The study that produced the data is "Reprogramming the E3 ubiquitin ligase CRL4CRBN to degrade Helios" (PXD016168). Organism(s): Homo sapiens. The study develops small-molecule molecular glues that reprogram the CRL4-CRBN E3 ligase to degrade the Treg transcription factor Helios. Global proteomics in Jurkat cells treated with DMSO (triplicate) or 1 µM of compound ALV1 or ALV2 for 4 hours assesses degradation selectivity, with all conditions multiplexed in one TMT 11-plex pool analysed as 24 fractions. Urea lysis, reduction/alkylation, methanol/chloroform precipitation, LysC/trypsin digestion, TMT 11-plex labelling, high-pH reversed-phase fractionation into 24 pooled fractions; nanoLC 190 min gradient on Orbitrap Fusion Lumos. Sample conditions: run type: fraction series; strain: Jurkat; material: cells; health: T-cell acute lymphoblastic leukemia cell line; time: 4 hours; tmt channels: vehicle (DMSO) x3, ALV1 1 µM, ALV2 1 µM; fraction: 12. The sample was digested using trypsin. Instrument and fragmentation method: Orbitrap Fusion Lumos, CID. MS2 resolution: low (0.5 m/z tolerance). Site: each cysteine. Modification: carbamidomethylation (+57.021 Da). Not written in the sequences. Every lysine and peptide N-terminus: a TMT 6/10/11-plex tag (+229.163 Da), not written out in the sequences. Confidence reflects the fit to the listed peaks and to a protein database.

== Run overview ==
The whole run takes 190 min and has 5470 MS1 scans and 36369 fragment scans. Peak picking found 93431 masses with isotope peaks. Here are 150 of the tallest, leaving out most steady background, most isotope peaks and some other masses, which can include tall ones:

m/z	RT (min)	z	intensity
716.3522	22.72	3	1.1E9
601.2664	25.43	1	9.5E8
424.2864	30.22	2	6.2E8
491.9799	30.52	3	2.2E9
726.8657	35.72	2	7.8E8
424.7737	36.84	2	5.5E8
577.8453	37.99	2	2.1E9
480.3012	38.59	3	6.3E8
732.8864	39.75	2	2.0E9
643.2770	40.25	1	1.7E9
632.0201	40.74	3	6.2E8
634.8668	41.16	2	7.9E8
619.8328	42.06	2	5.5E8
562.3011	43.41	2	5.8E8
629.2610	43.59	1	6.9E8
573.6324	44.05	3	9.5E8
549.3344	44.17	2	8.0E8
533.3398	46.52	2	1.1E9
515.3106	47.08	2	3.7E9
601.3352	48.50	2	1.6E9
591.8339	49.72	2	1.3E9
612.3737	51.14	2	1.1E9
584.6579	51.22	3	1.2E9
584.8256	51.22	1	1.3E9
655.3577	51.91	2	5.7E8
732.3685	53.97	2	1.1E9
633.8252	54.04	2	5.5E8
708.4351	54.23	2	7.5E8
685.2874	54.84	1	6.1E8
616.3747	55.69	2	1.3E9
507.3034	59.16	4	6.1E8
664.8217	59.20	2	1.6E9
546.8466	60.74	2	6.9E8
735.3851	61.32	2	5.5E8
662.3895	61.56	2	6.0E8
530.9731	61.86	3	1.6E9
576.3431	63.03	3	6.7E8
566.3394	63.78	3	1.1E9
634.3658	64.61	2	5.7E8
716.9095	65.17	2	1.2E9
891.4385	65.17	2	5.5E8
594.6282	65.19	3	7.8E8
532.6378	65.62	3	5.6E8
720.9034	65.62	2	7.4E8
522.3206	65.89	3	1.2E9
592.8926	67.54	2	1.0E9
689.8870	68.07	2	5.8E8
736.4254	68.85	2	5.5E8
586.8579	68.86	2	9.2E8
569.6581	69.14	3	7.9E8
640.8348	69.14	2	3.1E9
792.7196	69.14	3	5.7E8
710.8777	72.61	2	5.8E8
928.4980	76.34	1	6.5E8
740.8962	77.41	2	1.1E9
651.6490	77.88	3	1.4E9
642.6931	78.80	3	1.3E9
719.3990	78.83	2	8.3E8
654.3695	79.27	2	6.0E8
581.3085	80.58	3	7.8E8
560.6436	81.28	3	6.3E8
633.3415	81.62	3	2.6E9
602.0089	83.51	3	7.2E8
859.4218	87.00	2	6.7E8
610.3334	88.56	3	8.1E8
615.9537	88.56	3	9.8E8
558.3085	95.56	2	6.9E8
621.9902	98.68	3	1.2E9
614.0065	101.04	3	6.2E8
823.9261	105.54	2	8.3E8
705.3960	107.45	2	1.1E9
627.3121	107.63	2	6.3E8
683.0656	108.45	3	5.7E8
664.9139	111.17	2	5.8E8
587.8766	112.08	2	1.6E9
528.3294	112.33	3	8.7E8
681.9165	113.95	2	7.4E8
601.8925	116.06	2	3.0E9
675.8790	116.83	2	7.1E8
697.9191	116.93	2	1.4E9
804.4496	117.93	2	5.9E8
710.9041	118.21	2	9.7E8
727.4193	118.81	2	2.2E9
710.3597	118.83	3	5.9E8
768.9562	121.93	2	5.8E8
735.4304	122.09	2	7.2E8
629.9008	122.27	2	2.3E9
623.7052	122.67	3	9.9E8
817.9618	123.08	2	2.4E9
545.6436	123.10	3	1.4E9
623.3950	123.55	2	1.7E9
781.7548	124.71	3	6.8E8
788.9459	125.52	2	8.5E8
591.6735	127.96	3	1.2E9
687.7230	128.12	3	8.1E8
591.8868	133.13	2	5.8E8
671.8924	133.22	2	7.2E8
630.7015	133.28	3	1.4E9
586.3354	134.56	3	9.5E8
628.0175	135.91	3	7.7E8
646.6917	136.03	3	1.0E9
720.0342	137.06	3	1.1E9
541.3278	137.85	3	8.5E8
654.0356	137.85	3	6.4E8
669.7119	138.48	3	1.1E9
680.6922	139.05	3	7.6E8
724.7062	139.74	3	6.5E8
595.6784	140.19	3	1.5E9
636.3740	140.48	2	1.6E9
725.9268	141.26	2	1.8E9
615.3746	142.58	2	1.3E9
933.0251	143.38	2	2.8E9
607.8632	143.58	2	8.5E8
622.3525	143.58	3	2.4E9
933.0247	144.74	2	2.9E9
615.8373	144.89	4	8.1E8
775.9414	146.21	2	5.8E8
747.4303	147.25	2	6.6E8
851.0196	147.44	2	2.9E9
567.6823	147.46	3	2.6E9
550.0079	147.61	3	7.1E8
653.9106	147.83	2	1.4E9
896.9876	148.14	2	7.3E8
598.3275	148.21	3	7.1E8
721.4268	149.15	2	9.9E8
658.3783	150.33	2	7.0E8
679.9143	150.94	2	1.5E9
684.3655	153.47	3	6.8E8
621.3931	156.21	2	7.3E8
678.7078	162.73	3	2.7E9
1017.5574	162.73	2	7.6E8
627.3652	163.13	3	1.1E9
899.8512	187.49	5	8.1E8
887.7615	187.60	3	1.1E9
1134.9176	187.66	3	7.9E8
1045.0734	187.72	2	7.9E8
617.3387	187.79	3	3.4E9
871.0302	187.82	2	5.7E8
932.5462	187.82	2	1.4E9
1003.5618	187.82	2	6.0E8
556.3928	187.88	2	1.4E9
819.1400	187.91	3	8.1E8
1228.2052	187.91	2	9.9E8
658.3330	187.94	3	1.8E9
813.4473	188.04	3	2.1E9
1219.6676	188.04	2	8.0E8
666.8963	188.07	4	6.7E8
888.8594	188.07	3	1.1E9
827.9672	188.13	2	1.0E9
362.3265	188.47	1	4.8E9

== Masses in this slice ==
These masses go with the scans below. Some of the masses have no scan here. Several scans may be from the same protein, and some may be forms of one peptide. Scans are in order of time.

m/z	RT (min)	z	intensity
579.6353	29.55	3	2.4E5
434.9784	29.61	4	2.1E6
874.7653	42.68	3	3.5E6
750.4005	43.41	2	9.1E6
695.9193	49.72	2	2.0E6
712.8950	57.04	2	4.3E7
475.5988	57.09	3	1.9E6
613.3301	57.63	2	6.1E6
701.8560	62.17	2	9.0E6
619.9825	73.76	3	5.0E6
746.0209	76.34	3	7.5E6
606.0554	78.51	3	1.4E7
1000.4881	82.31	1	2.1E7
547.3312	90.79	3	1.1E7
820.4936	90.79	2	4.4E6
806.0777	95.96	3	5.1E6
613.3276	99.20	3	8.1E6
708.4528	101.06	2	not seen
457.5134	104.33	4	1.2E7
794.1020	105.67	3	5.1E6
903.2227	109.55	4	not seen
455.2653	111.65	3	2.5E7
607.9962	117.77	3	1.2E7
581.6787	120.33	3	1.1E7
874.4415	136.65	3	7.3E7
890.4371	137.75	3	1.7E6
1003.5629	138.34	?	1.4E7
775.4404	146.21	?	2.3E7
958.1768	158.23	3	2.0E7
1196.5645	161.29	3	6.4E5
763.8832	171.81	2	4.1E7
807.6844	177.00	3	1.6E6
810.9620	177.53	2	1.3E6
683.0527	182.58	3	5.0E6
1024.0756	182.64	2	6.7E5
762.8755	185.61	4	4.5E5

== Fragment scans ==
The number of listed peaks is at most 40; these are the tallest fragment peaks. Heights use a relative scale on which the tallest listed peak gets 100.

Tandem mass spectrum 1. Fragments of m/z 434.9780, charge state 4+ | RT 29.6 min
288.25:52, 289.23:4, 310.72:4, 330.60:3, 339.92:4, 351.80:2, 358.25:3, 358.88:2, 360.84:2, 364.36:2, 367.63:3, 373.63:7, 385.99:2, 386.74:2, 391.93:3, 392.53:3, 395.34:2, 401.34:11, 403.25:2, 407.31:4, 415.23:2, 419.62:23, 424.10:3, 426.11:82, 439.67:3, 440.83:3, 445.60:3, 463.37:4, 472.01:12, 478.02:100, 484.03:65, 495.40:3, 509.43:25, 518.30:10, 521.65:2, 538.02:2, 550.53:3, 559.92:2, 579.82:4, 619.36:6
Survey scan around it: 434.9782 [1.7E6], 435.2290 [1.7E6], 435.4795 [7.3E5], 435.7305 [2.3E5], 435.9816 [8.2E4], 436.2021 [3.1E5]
Candidate: SFRPYHTTDDLR
Match probability: 0.99
Explained peaks:
  288.25 y2
  403.25 y3
  484.03 b10(3+)
  509.43 b6(2+)
  518.30 y4
  619.36 y5

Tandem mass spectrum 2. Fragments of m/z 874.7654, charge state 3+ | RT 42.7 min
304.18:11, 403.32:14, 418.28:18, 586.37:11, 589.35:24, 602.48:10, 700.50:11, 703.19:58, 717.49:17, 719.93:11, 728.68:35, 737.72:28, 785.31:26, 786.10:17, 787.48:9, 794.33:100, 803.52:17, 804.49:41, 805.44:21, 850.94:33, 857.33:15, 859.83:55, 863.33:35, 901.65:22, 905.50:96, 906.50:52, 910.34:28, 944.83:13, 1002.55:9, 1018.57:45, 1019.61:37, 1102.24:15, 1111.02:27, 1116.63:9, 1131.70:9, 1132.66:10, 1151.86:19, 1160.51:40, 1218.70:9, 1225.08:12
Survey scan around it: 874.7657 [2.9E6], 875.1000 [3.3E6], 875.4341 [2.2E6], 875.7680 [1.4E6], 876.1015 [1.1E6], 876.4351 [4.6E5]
Candidate: STPANSNTNSNSSLITSQDAVER
Match probability: 0.99
Explained peaks:
  304.18 y2
  403.32 y3
  418.28 b2
  586.37 b4
  589.35 y5
  602.48 b10(2+)
  700.50 b5
  703.19 b12(2+)
  717.49 y6
  787.48 b6
  804.49 y7
  805.44 y7 M+1
  859.83 b15(2+)
  905.50 y8
  906.50 y8 M+1
  910.34 b16(2+)
  1002.55 b8
  1018.57 y9
  1019.61 y9 M+1
  1111.02 b20(2+)
  1116.63 b9
  1131.70 y10
  1160.51 b21(2+)
  1218.70 y11
  1225.08 b22(2+)

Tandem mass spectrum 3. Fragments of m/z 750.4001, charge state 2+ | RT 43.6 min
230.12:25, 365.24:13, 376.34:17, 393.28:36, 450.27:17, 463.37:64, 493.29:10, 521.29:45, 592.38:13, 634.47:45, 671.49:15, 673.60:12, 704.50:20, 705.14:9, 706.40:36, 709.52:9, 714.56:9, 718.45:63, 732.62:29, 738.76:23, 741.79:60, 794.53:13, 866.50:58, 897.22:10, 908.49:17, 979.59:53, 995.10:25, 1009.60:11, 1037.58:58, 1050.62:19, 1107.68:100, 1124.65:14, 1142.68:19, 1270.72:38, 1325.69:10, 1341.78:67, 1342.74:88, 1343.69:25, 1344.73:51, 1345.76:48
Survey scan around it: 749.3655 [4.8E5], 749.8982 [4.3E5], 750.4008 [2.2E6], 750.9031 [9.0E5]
Candidate: YGALCNESK
Match probability: 0.99
Explained peaks:
  365.24 a1
  376.34 y1
  393.28 b1
  450.27 b2
  463.37 y2
  493.29 a3
  521.29 b3
  592.38 y3
  634.47 b4
  706.40 y4
  741.79 prec-18(2+)
  794.53 b5
  866.50 y5
  908.49 b6
  979.59 y6
  1009.60 a7
  1037.58 b7
  1050.62 y7
  1107.68 y8
  1124.65 b8

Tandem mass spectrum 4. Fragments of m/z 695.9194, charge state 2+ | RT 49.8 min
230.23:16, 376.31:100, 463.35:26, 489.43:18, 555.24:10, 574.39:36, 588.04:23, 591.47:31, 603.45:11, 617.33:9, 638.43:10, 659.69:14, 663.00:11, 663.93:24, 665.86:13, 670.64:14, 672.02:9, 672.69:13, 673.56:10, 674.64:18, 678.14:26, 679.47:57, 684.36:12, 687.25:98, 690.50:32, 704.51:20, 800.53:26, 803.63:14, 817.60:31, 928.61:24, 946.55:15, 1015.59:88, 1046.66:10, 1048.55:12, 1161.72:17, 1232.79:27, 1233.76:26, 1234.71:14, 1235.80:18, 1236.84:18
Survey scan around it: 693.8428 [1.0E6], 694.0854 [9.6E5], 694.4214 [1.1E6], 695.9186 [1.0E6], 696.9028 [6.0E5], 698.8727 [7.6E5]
Candidate: SQELLQSK
Match probability: 0.99
Explained peaks:
  376.31 y1
  463.35 y2
  574.39 b3
  591.47 y3
  687.25 prec-18(2+)
  704.51 y4
  800.53 b5
  817.60 y5
  928.61 b6
  946.55 y6
  1015.59 b7

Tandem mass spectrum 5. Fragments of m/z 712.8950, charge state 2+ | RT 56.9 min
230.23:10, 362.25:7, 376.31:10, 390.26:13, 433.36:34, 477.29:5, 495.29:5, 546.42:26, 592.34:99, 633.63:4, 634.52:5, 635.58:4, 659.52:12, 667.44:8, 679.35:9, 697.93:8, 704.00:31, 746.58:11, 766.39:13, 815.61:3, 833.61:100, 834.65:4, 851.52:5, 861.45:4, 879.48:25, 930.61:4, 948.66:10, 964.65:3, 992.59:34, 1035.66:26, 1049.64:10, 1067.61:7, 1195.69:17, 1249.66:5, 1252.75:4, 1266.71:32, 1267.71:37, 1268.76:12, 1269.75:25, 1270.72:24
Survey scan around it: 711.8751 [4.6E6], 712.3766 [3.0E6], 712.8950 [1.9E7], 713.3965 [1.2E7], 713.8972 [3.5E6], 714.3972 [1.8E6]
Candidate: CSDSSLLGK
Match probability: 0.99
Explained peaks:
  362.25 a1
  376.31 y1
  390.26 b1
  433.36 y2
  477.29 b2
  546.42 y3
  592.34 b3
  659.52 y4
  679.35 b4
  704.00 prec-18(2+)
  746.58 y5
  766.39 b5
  815.61 y6-18
  833.61 y6
  834.65 y6 M+1
  851.52 a6
  861.45 b6-18
  879.48 b6
  930.61 y7-18
  948.66 y7
  964.65 a7
  992.59 b7
  1035.66 y8
  1049.64 b8

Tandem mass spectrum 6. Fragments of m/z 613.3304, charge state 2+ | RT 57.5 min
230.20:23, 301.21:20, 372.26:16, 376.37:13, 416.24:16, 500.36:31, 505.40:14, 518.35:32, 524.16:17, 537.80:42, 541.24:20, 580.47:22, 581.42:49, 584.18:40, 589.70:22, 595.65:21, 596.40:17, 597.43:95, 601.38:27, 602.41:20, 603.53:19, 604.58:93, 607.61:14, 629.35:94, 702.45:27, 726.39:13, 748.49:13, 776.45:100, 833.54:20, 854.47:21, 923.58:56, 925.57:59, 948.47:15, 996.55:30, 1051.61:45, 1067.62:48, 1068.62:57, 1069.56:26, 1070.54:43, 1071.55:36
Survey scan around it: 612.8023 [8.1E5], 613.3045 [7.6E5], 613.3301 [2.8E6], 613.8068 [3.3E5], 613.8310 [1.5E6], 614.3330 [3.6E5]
Candidate: AAQEFFQR
Match probability: 0.99
Explained peaks:
  301.21 b1
  372.26 b2
  500.36 b3
  597.43 y4
  601.38 a4
  604.58 prec-18(2+)
  629.35 b4
  726.39 y5
  748.49 a5
  776.45 b5
  854.47 y6
  923.58 b6
  925.57 y7
  1051.61 b7

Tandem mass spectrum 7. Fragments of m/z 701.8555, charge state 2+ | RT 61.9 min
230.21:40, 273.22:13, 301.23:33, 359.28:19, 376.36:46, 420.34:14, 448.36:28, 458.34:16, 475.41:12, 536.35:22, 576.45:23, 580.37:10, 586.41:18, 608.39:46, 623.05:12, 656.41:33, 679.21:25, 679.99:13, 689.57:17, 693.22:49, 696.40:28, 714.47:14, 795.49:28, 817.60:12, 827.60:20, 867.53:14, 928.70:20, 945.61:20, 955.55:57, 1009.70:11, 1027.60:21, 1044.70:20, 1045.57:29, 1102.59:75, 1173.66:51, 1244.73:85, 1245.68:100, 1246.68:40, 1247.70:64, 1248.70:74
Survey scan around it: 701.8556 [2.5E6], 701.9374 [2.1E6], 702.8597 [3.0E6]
Candidate: AFCVCCK
Match probability: 0.99
Explained peaks:
  273.22 a1
  301.23 b1
  359.28 y1-17
  376.36 y1
  420.34 a2
  448.36 b2
  536.35 y2
  580.37 a3
  608.39 b3
  693.22 prec-18(2+)
  696.40 y3
  795.49 y4
  867.53 b5
  955.55 y5
  1027.60 b6
  1102.59 y6

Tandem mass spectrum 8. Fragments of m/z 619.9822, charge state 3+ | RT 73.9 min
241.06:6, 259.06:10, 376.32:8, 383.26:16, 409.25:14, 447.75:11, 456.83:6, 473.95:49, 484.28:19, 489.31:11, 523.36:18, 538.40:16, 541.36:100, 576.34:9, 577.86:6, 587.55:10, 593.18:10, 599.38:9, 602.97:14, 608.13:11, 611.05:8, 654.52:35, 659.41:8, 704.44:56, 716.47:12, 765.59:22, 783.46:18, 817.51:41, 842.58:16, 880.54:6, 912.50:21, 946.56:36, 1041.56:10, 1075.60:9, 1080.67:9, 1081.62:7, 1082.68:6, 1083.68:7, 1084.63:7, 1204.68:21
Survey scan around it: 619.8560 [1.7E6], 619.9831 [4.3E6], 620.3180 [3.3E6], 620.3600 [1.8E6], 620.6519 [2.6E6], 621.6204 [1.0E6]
Candidate: QMSQLEEELGTAHR
Match probability: 0.99
Explained peaks:
  383.26 y3
  409.25 b5(2+)
  447.75 y8-18(2+)
  456.83 y8(2+)
  473.95 b6(2+)
  484.28 y4
  489.31 b2
  523.36 y5-18
  538.40 b7(2+)
  541.36 y5
  576.34 b3
  577.86 y10(2+)
  602.97 b8(2+)
  654.52 y6
  659.41 b9(2+)
  704.44 b4
  783.46 y7
  817.51 b5
  842.58 b13(2+)
  912.50 y8
  946.56 b6
  1041.56 y9
  1075.60 b7
  1204.68 b8

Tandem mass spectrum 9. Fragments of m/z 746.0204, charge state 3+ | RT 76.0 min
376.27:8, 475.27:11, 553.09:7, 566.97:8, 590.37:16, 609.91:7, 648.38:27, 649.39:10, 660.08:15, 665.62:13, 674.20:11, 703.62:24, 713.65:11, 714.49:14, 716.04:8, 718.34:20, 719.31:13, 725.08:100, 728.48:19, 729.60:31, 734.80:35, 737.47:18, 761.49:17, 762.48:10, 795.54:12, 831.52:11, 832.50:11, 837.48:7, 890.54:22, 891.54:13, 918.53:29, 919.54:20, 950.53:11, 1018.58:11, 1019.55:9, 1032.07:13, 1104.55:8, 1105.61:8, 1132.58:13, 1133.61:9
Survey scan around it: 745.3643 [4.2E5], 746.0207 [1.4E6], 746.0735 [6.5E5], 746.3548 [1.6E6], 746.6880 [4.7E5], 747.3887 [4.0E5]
Candidate: DTSDLEQNWSLQDHYR
Match probability: 0.99
Explained peaks:
  475.27 y3
  553.09 y8(2+)
  566.97 b8(2+)
  590.37 y4
  609.91 y9(2+)
  648.38 b4
  649.39 b4 M+1
  660.08 b9(2+)
  674.20 y10(2+)
  703.62 b10(2+)
  718.34 y5
  729.60 y11-18(2+)
  761.49 b5
  762.48 b5 M+1
  831.52 y6
  890.54 b6
  891.54 b6 M+1
  918.53 y7
  919.54 y7 M+1
  1018.58 b7
  1104.55 y8
  1132.58 b8
  1133.61 b8 M+1

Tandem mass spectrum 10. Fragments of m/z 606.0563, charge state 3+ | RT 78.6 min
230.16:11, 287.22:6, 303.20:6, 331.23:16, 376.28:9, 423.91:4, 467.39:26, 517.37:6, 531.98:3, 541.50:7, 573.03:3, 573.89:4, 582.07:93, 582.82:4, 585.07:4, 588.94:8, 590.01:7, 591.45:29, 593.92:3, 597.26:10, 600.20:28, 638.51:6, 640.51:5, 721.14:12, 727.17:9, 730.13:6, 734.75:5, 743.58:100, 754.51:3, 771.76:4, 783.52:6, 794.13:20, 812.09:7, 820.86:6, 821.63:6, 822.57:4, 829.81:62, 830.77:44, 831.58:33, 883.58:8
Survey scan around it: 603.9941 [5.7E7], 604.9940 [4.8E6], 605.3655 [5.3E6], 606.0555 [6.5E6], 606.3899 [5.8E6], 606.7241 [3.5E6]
Candidate: TPLVNESLKK
Match probability: 0.99
Explained peaks:
  303.20 a1
  331.23 b1
  376.28 y1
  423.91 y3(2+)
  467.39 y4(2+)
  531.98 y5(2+)
  541.50 b3
  588.94 y6(2+)
  600.20 prec-18(3+)
  638.51 y7(2+)
  640.51 b4
  721.14 b9(2+)
  743.58 y9(2+)
  754.51 b5
  883.58 b6

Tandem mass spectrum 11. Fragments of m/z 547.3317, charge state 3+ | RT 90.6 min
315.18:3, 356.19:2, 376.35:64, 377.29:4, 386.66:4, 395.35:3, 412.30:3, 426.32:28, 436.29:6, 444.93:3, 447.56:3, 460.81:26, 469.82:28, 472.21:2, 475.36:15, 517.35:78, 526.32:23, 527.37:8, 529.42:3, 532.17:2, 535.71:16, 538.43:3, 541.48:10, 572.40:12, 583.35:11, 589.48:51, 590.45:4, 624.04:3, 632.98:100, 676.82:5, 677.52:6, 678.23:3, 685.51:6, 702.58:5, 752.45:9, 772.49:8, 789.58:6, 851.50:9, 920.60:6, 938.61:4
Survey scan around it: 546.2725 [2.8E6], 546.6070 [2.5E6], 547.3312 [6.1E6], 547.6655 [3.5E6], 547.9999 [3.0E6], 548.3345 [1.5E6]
Candidate: EPAPQVSLNVK
Match probability: 0.99
Explained peaks:
  376.35 y1
  377.29 y1 M+1
  395.35 y5(2+)
  426.32 b6(2+)
  444.93 y6(2+)
  460.81 b7-18(2+)
  469.82 b7(2+)
  475.36 y2
  517.35 b8-18(2+)
  526.32 b8(2+)
  541.48 prec-18(3+)
  572.40 y3-17
  583.35 b9(2+)
  589.48 y3
  590.45 y3 M+1
  624.04 b10-18(2+)
  632.98 b10(2+)
  685.51 y4-17
  702.58 y4
  752.45 b5
  772.49 y5-17
  789.58 y5
  851.50 b6
  920.60 b7-18
  938.61 b7

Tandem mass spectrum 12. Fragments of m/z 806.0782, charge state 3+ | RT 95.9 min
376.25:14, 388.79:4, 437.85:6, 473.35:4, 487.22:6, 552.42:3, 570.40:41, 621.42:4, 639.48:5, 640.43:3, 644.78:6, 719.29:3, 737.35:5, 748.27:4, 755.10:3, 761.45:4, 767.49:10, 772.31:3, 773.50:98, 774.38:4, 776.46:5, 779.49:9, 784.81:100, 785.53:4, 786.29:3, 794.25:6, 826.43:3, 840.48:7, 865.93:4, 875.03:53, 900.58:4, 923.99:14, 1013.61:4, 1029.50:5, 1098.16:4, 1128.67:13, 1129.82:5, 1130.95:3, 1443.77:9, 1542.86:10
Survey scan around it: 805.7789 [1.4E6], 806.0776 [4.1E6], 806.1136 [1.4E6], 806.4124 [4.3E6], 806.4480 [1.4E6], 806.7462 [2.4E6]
Candidate: GPTTGEGALDLSDVHS(+79.97)PPK
Match probability: 0.99
Explained peaks:
  376.25 y1
  388.79 y5-98(2+)
  437.85 y5(2+)
  473.35 y2
  487.22 y6(2+)
  552.42 y3-18
  570.40 y3
  621.42 b11(2+)
  639.48 y4-98
  737.35 y4
  773.50 prec-98(3+)
  776.46 y5-98
  785.53 y12-18(2+)
  840.48 b15(2+)
  875.03 b16-98(2+)
  900.58 b8
  1013.61 b9
  1128.67 b10
  1129.82 b10 M+1
  1443.77 b13
  1542.86 b14

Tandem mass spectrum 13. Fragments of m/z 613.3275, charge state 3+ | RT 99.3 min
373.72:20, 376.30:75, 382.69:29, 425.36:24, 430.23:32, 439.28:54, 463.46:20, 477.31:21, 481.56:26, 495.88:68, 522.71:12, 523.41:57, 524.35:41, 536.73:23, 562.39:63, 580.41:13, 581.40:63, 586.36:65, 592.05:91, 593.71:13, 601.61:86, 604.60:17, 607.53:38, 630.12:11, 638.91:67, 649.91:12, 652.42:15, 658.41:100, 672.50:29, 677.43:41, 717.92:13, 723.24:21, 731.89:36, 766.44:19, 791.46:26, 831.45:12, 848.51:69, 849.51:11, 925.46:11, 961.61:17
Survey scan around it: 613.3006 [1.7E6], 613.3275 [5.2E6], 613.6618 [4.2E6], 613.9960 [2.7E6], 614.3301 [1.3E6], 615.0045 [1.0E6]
Candidate: M(+15.99)YHSLLGNDWK
Match probability: 0.99
Explained peaks:
  376.30 y1
  382.69 b4(2+)
  439.28 b5(2+)
  481.56 y6(2+)
  495.88 b6(2+)
  562.39 y2
  581.40 y8(2+) or b8(2+)
  607.53 prec-18(3+)
  638.91 b9(2+)
  649.91 y9(2+)
  677.43 y3
  731.89 b10(2+) or y10(2+)
  791.46 y4
  831.45 y5-17
  848.51 y5
  849.51 y5 M+1
  961.61 y6

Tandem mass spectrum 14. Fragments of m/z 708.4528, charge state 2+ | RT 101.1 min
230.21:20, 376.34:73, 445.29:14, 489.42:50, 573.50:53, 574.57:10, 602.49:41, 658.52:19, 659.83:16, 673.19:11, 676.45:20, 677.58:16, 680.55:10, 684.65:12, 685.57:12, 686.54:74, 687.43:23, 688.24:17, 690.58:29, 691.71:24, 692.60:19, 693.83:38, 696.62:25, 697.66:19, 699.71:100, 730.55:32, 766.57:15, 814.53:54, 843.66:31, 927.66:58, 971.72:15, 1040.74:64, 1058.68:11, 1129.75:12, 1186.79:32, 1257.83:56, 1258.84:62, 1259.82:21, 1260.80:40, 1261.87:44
Candidate: GGTQLQLLK
Match probability: 0.99
Explained peaks:
  376.34 y1
  445.29 b3
  489.42 y2
  573.50 b4
  574.57 b4 M+1
  602.49 y3
  658.52 a5
  686.54 b5
  687.43 b5 M+1
  699.71 prec-18(2+)
  730.55 y4
  814.53 b6
  843.66 y5
  927.66 b7
  971.72 y6
  1040.74 b8
  1129.75 y8

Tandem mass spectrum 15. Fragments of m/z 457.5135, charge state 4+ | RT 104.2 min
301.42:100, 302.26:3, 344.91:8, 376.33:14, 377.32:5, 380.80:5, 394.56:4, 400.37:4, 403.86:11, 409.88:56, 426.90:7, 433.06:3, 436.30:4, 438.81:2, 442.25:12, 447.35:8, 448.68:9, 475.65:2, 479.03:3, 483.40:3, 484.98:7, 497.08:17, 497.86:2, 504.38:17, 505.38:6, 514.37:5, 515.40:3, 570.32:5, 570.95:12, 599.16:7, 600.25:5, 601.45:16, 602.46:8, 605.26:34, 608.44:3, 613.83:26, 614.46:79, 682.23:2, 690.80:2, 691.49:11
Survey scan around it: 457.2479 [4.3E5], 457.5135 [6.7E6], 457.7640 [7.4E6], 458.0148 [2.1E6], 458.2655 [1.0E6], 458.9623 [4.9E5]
Candidate: FHVELHFSPGAK
Match probability: 0.99
Explained peaks:
  301.42 y4(2+)
  376.33 y1
  442.25 b9(3+)
  447.35 y2
  497.08 b6(2+)
  504.38 y3
  505.38 y3 M+1
  514.37 b2
  515.40 b2 M+1
  570.32 b7(2+)
  601.45 y4
  602.46 y4 M+1
  613.83 b8(2+)

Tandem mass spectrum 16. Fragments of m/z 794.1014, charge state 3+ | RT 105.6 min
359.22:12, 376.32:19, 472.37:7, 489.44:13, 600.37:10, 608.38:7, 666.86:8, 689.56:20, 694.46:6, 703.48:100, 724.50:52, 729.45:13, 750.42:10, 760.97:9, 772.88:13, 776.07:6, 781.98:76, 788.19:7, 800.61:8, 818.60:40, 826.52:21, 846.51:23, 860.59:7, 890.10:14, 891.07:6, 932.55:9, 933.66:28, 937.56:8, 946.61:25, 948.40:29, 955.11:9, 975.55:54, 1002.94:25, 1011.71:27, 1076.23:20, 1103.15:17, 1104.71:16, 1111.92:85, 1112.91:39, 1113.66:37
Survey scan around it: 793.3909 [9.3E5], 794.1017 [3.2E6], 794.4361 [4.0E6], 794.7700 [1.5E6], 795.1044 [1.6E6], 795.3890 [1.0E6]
Candidate: ELQEMDKDDESLIK
Match probability: 0.99
Explained peaks:
  359.22 b1
  376.32 y1
  472.37 b2
  489.44 y2
  600.37 b3
  666.86 b7(2+)
  689.56 y4
  694.46 y8-18(2+)
  703.48 y8(2+)
  724.50 b8(2+)
  729.45 b4
  760.97 y9(2+)
  772.88 b9-18(2+)
  781.98 b9(2+)
  788.19 prec-18(3+)
  800.61 y5-18
  818.60 y5
  826.52 y10(2+)
  846.51 b10(2+)
  860.59 b5
  890.10 b11(2+)
  933.66 y6
  937.56 b12-18(2+)
  955.11 y12(2+)
  975.55 b6
  1002.94 b13(2+) or y13-18(2+)
  1011.71 y13(2+)

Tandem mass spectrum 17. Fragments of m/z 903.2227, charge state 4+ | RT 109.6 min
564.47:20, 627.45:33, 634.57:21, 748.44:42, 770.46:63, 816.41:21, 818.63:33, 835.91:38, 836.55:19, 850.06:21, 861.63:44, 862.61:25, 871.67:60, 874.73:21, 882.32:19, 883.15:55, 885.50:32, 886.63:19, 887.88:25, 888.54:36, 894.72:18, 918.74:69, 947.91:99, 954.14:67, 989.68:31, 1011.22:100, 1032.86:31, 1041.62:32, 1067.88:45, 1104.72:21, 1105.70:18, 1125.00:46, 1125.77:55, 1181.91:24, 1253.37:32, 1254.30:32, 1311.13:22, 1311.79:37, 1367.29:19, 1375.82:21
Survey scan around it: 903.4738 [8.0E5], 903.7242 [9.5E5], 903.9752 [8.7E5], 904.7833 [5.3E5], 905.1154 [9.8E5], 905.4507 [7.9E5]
Candidate: IYQNIQDGSLDLNAAESGVQHKPSAPQ(+0.98)GGR
Match probability: 0.85
Other candidates: other, 0.15
Explained peaks:
  564.47 y9(2+)
  634.57 b3
  748.44 b4
  770.46 y8
  818.63 y14(2+)
  836.55 y23(3+)
  861.63 b5
  862.61 b5 M+1
  874.73 y24(3+) or y15-17(2+)
  883.15 y15(2+)
  918.74 y16(2+)
  947.91 b22(3+)
  954.14 y17(2+)
  989.68 b6
  1011.22 y18(2+)
  1032.86 b25(3+)
  1067.88 y19(2+)
  1104.72 b7
  1105.70 b7 M+1
  1125.00 y20(2+)
  1181.91 y21(2+)
  1311.13 y24(2+)

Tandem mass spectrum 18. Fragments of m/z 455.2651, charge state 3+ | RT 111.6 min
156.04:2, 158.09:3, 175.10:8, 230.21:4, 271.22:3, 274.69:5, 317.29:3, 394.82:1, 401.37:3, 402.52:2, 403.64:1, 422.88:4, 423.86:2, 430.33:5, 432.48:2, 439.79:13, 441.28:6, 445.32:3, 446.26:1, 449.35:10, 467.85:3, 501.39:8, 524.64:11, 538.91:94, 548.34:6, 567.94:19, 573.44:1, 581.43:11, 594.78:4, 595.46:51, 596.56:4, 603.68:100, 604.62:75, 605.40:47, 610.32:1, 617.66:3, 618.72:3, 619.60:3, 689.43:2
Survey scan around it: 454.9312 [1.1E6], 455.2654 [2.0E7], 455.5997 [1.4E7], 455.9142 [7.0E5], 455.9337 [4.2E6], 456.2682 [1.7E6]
Candidate: not identified

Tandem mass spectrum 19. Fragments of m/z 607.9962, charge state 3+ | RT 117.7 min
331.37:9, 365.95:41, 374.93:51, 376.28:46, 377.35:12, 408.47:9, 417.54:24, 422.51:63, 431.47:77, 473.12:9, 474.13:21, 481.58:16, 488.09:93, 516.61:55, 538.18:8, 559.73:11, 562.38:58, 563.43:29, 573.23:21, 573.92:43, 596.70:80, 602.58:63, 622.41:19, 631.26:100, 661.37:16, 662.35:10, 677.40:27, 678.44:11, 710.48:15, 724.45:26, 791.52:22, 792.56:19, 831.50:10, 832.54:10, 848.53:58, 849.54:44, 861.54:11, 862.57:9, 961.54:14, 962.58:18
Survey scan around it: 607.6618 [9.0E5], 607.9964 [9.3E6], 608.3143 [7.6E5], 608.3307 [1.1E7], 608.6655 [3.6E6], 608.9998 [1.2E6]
Against scan 13, the neutral mass is about 15.99 Da lighter. Recurring here: scan 13's y1, y2, y3, y4, y5, y6 and y6(2+). Shifted by that mass, divided by the ion's charge: scan 13's b4(2+) to 374.93, b5(2+) to 431.47, b9(2+) to 631.26.
Candidate: MYHSLLGNDWK
Match probability: 0.99
Explained peaks:
  331.37 b3(2+)
  374.93 b4(2+)
  376.28 y1
  377.35 y1 M+1
  431.47 b5(2+)
  481.58 y6(2+)
  488.09 b6(2+) or y10(3+)
  516.61 b7(2+)
  538.18 y7(2+)
  562.38 y2
  563.43 y2 M+1
  573.23 b8(2+)
  631.26 b9(2+)
  661.37 b3
  677.40 y3
  678.44 y3 M+1
  791.52 y4
  848.53 y5
  861.54 b5
  961.54 y6

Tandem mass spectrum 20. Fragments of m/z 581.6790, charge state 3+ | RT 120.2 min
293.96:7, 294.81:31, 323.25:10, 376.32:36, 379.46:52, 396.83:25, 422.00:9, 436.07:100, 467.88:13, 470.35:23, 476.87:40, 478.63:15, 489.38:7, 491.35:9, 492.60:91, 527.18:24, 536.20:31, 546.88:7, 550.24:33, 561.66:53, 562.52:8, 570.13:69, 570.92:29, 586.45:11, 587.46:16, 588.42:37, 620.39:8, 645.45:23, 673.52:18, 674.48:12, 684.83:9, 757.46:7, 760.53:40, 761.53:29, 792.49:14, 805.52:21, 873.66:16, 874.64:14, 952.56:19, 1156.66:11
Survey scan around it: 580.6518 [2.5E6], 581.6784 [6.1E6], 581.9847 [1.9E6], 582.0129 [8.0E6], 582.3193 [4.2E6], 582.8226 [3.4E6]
Candidate: DFQHLISSPLK
Match probability: 0.99
Explained peaks:
  293.96 y3(2+)
  376.32 y1
  379.46 b4(2+)
  436.07 b5(2+)
  489.38 y2
  492.60 b6(2+)
  536.20 b7(2+)
  586.45 y3
  620.39 b3
  673.52 y4
  684.83 b10(2+)
  757.46 b4
  760.53 y5
  873.66 y6

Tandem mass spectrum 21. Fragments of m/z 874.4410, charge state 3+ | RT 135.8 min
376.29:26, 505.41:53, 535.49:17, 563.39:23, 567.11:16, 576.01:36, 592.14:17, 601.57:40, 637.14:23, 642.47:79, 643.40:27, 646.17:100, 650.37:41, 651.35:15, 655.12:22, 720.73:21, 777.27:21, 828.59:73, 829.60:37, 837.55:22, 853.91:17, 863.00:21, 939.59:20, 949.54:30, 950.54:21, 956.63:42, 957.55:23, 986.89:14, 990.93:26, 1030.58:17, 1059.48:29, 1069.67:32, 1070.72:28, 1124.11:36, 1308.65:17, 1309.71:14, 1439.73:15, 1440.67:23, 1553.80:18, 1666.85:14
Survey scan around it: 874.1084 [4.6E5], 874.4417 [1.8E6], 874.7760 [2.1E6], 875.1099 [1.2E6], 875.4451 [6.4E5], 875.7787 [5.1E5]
Candidate: GFESPSDNSSAMLLQWHEK
Match probability: 0.99
Explained peaks:
  376.29 y1
  505.41 y2
  535.49 y6(2+) or a3
  563.39 b3
  567.11 b9-18(2+)
  576.01 b9(2+)
  592.14 y7(2+)
  642.47 y3
  643.40 y3 M+1
  646.17 b11-18(2+)
  650.37 b4
  651.35 b4 M+1
  655.12 b11(2+)
  720.73 b12(2+)
  777.27 b13(2+)
  828.59 y4
  829.60 y4 M+1
  939.59 y5-17
  949.54 b7
  950.54 b7 M+1
  956.63 y5
  957.55 y5 M+1
  986.89 y15(2+)
  990.93 b16(2+)
  1059.48 b17(2+)
  1069.67 y6
  1308.65 b11
  1309.71 b11 M+1
  1439.73 b12

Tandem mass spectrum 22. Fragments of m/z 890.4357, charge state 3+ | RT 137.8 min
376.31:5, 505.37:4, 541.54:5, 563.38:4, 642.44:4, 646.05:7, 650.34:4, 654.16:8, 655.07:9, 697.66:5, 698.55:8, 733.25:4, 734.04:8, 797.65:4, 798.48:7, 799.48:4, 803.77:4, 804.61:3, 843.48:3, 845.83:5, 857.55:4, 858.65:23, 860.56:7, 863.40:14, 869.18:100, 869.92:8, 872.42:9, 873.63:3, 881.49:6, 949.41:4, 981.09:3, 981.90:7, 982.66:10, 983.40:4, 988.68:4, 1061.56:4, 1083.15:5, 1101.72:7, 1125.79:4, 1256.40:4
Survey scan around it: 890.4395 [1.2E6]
Candidate: GFESPSDNSSAM(+15.99)LLQW(+31.99)HEK
Match probability: 0.40
Other candidates: other, 0.60
Explained peaks:
  376.31 y1
  505.37 y2
  563.38 b3
  642.44 y3
  650.34 b4
  655.07 b11(2+)
  843.48 y4-17
  860.56 y4
  949.41 b7
  988.68 y5
  1083.15 b17(2+)
  1101.72 y6

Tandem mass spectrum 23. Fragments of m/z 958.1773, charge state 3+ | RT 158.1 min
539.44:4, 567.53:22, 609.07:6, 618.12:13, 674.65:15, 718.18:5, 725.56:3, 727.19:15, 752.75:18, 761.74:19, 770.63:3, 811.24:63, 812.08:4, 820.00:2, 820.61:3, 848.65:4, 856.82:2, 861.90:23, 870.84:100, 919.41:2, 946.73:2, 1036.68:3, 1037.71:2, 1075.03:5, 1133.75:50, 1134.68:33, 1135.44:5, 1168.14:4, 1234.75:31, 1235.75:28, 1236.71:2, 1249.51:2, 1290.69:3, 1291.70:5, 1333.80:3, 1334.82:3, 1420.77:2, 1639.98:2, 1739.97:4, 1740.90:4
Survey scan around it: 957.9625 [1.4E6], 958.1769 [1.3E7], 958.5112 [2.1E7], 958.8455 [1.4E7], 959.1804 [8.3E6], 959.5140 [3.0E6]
Candidate: HPDAVVETSSLSSVTPPDVWYK
Match probability: 0.90
Explained peaks:
  539.44 y2
  567.53 y7(2+)
  618.12 y8(2+)
  674.65 b11-18(2+)
  718.18 b12-18(2+)
  725.56 y3
  727.19 b12(2+)
  761.74 b13-18(2+)
  770.63 b13(2+)
  811.24 y12(2+)
  820.00 b14(2+)
  848.65 b6
  861.90 b15-18(2+) or b15-17(2+)
  870.84 b15(2+)
  1036.68 y6
  1037.71 y6 M+1
  1133.75 y7
  1134.68 y7 M+1
  1234.75 y8
  1235.75 y8 M+1
  1249.51 b21(2+)
  1333.80 y9
  1420.77 y10
  1739.97 b15
  1740.90 b15 M+1

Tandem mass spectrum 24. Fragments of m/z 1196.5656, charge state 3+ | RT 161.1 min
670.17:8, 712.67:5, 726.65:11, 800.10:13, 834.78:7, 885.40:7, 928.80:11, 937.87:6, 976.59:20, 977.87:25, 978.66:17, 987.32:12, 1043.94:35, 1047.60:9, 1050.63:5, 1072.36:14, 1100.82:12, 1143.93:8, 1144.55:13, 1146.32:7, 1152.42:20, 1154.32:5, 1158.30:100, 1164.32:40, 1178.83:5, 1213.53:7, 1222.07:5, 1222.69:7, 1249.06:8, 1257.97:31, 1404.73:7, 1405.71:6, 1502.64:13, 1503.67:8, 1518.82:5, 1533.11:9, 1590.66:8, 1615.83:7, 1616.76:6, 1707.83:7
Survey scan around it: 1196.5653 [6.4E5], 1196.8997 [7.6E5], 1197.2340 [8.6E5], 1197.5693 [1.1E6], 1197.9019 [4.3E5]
Candidate: QNPTVGSHCAGLFSTSVLGGSSS(+79.97)APNLQDYAR
Match probability: 0.40
Other candidates: QNPTVGSHCAGLFSTSVLGGSS(+79.97)SAPNLQDYAR, 0.30; QNPTVGSHCAGLFSTSVLGGS(+79.97)SSAPNLQDYAR, 0.15; other, 0.15
Localization is not certain.
Explained peaks for the first candidate:
  670.17 b11(2+)
  726.65 b12(2+)
  800.10 b13(2+)
  928.80 b16-18(2+)
  976.59 y8
  987.32 b17(2+)
  1043.94 b18(2+)
  1047.60 y9
  1050.63 b8
  1072.36 b19(2+)
  1100.82 b20(2+)
  1144.55 b21(2+)
  1154.32 y22(2+)
  1164.32 prec-98(3+)
  1178.83 b22-18(2+)
  1222.07 b23-98(2+)
  1257.97 b24-98(2+)
  1404.73 y14-98
  1405.71 y14-98 M+1
  1502.64 y14
  1503.67 y14 M+1
  1533.11 b28(2+)

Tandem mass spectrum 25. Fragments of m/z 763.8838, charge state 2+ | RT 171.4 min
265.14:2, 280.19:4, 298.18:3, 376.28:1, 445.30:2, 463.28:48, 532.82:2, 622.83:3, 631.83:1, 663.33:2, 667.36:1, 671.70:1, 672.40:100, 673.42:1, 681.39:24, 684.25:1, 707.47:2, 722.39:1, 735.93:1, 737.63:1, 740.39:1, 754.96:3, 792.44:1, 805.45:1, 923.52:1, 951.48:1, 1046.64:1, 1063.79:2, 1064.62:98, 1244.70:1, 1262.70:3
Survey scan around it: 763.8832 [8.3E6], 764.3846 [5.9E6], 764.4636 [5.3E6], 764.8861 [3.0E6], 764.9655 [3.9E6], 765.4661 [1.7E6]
Candidate: GECEDMLSK
Match probability: 0.95
Explained peaks:
  463.28 y2
  754.96 prec-18(2+)
  1064.62 b7

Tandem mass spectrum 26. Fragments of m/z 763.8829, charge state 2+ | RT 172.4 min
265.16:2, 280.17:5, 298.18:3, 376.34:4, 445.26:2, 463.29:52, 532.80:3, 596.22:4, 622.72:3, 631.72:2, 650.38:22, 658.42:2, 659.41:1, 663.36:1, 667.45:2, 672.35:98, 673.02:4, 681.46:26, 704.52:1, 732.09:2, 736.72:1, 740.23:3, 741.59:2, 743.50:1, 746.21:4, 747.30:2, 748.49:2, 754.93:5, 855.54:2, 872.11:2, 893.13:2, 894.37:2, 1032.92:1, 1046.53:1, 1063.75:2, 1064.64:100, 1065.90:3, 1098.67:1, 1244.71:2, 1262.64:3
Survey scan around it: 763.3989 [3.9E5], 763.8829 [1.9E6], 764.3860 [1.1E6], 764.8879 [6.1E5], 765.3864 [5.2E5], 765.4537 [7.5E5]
Candidate: GECEDMLSK
Match probability: 0.65
Other candidates: other, 0.35
Explained peaks:
  376.34 y1
  463.29 y2
  754.93 prec-18(2+)
  1064.64 b7

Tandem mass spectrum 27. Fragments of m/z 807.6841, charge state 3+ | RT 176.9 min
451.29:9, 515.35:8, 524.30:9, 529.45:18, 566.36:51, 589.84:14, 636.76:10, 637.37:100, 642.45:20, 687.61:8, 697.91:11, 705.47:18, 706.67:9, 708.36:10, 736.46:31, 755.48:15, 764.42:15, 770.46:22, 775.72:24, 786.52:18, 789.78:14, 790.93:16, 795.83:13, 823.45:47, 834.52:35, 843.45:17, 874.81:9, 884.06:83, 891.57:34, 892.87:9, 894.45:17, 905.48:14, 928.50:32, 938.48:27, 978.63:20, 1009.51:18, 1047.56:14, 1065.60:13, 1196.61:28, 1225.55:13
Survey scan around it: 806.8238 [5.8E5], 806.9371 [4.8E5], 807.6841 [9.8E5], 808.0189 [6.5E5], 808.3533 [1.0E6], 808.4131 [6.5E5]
Candidate: WASMWSSMSEDASVADM(+15.99)ER
Match probability: 0.99
Explained peaks:
  451.29 y3
  566.36 y4
  637.37 y5
  642.45 b9(2+)
  697.91 b10-18(2+)
  705.47 b4
  736.46 y6
  755.48 b11-18(2+)
  764.42 b11(2+)
  790.93 b12-18(2+)
  823.45 y7
  834.52 b13-18(2+)
  843.45 b13(2+)
  884.06 b14-18(2+)
  891.57 b5
  892.87 b14(2+)
  894.45 y8
  928.50 b15(2+)
  978.63 b6
  1009.51 y9
  1047.56 b7-18
  1065.60 b7
  1196.61 b8
  1225.55 y11

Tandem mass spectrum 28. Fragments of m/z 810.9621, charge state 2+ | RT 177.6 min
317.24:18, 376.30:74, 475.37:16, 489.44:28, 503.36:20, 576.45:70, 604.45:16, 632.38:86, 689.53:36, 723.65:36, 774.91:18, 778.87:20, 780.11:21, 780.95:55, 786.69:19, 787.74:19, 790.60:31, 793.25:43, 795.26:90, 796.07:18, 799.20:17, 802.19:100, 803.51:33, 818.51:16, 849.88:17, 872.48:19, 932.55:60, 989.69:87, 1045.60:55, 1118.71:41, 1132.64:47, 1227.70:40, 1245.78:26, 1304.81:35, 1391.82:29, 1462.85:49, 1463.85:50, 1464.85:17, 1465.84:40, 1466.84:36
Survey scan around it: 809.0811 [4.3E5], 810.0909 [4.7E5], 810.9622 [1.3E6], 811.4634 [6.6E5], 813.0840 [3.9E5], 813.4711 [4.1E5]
Candidate: SWEWNLSIK
Match probability: 0.99
Explained peaks:
  317.24 b1
  376.30 y1
  475.37 a2
  489.44 y2
  503.36 b2
  576.45 y3
  604.45 a3
  632.38 b3
  689.53 y4
  802.19 prec-18(2+)
  803.51 y5
  818.51 b4
  932.55 b5
  989.69 y6
  1045.60 b6
  1118.71 y7
  1132.64 b7
  1227.70 b8-18
  1245.78 b8
  1304.81 y8

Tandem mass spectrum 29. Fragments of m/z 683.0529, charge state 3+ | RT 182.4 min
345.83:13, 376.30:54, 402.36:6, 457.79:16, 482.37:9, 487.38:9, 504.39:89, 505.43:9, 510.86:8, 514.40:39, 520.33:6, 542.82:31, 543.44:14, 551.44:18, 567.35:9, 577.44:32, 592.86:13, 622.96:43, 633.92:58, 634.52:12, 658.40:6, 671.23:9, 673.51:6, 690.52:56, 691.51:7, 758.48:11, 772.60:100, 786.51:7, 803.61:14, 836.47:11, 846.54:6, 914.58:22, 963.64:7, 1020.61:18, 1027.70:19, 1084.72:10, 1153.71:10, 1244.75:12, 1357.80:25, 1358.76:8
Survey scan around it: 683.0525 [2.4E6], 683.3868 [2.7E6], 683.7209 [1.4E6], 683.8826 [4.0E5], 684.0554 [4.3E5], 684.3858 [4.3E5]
Candidate: TVLDQQLGCLWQK
Match probability: 0.99
Explained peaks:
  345.83 y3(2+)
  376.30 y1
  457.79 b6(2+)
  482.37 y5(2+)
  487.38 y2-17
  504.39 y2
  505.43 y2 M+1
  510.86 y6(2+)
  514.40 b7(2+)
  542.82 b8(2+)
  543.44 b3
  567.35 y7(2+)
  622.96 b9(2+)
  658.40 b4
  673.51 y3-17
  690.52 y3
  691.51 y3 M+1
  758.48 a5
  772.60 b11(2+)
  803.61 y4
  836.47 b12(2+)
  914.58 b6
  963.64 y5
  1020.61 y6
  1027.70 b7
  1084.72 b8
  1244.75 b9
  1357.80 b10
  1358.76 b10 M+1

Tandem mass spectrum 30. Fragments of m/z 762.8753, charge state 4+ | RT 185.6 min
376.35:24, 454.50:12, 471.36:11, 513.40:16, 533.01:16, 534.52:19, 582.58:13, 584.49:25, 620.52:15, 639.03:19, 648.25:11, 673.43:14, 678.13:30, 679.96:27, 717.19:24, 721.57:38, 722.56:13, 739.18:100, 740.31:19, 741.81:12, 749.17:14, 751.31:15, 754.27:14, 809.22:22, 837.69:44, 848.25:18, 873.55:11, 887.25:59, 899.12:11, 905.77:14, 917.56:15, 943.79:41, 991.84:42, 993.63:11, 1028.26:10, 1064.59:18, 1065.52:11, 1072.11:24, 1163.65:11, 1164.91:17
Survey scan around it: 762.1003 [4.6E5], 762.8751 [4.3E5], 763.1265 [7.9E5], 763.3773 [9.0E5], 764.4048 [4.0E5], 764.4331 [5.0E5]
Candidate: QLLHWCGDDFDGVIVFDECHK
Match probability: 0.99
Explained peaks:
  376.35 y1
  454.50 b5(2+)
  471.36 b2
  513.40 y2
  533.01 y6(2+)
  534.52 b6(2+)
  582.58 y7(2+)
  584.49 b3
  620.52 b8(2+)
  639.03 y8(2+)
  673.43 y3
  678.13 b9(2+)
  717.19 y10(2+)
  721.57 b4
  722.56 b4 M+1
  751.31 b10(2+)
  809.22 b11(2+)
  837.69 b12(2+)
  848.25 y12(2+)
  887.25 b13(2+)
  905.77 y13(2+)
  917.56 y5
  943.79 b14(2+)
  991.84 y15(2+)
  1064.59 y6
  1065.52 y6 M+1
  1163.65 y7
  1164.91 y17(2+)

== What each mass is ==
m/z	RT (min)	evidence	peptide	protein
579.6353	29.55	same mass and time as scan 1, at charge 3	SFRPYHTTDDLR	GSE1
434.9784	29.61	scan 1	SFRPYHTTDDLR	GSE1
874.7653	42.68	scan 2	STPANSNTNSNSSLITSQDAVER	SBNO1
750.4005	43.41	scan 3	YGALCNESK	PPIP5K2
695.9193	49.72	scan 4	SQELLQSK	CCDC14
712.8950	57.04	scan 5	CSDSSLLGK	MIS18A
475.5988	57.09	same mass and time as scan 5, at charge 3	CSDSSLLGK	MIS18A
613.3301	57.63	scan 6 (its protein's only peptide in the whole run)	AAQEFFQR	RARS2 (rests on one peptide)
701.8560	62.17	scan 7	AFCVCCK	RAD54L2
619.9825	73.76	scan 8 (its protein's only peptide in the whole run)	QMSQLEEELGTAHR	PPFIA3 (rests on one peptide)
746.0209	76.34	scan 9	DTSDLEQNWSLQDHYR	CCDC14
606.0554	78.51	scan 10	TPLVNESLKK	CEP43
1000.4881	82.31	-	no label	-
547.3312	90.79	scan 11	EPAPQVSLNVK	RAD54L2
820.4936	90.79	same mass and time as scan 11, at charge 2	EPAPQVSLNVK	RAD54L2
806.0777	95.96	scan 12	GPTTGEGALDLSDVHS(+79.97)PPK	CEP43
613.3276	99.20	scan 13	M(+15.99)YHSLLGNDWK	TTF1
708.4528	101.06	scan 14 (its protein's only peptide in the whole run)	GGTQLQLLK	SH3BP2 (rests on one peptide)
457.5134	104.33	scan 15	FHVELHFSPGAK	PPIP5K2
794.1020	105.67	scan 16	ELQEMDKDDESLIK	ARHGDIB
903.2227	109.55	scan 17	IYQNIQDGSLDLNAAESGVQHKPSAPQ(+0.98)GGR	RAB14
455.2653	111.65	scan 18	no label	-
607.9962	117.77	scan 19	MYHSLLGNDWK	TTF1
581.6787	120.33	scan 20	DFQHLISSPLK	TTF1
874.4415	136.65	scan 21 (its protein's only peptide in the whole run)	GFESPSDNSSAMLLQWHEK	ARPC5 (rests on one peptide)
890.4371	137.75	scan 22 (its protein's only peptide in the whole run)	GFESPSDNSSAM(+15.99)LLQW(+31.99)HEK (only a guess)	ARPC5, if the peptide is right (rests on one peptide)
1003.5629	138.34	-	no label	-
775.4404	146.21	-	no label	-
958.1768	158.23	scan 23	HPDAVVETSSLSSVTPPDVWYK	SBNO1
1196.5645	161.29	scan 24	QNPTVGSHCAGLFSTSVLGGSSS(+79.97)APNLQDYAR (site uncertain)	PPIP5K2
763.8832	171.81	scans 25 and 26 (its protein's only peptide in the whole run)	GECEDMLSK	MMRN1 (rests on one peptide)
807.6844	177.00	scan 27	WASMWSSMSEDASVADM(+15.99)ER	MIS18A
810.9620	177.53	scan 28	SWEWNLSIK	ARHGDIB
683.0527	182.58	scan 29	TVLDQQLGCLWQK	WDR1
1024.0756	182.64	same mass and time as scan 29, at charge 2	TVLDQQLGCLWQK	WDR1
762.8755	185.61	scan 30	QLLHWCGDDFDGVIVFDECHK	SBNO1

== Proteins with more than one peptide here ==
- Scans 2, 23 and 30: 3 peptides of Protein strawberry notch homolog 1 (SBNO1, A3KN83). These scans cover residues 256-277, 420-440 and 828-850 of its 1393 residues.
- Scans 3, 15 and 24: 3 peptides of Inositol hexakisphosphate and diphosphoinositol-pentakisphosphate kinase 2 (PPIP5K2, O43314). These scans cover residues 838-846, 887-898 and 1052-1083 of its 1243 residues.
- Scans 4 and 9: 2 peptides of Coiled-coil domain-containing protein 14 (CCDC14, Q49A88). These scans cover residues 185-200 and 544-551 of its 953 residues.
- Scans 5 and 27: 2 peptides of Protein Mis18-alpha (MIS18A, Q9NYP9). These scans cover residues 25-33 and 48-66 of its 233 residues.
- Scans 7 and 11: 2 peptides of Helicase ARIP4 (RAD54L2, Q9Y4B4). These scans cover residues 614-620 and 913-923 of its 1467 residues.
- Scans 10 and 12: 2 peptides of Centrosomal protein 43 (CEP43, O95684). These scans cover residues 55-64 and 141-159 of its 399 residues.
- Scans 13, 19 and 20: 2 peptides of Transcription termination factor 1 (TTF1, Q15361). These scans cover residues 58-68 and 630-640 of its 905 residues.
- Scans 16 and 28: 2 peptides of Rho GDP-dissociation inhibitor 2 (ARHGDIB, P52566). These scans cover residues 34-47 and 188-196 of its 201 residues.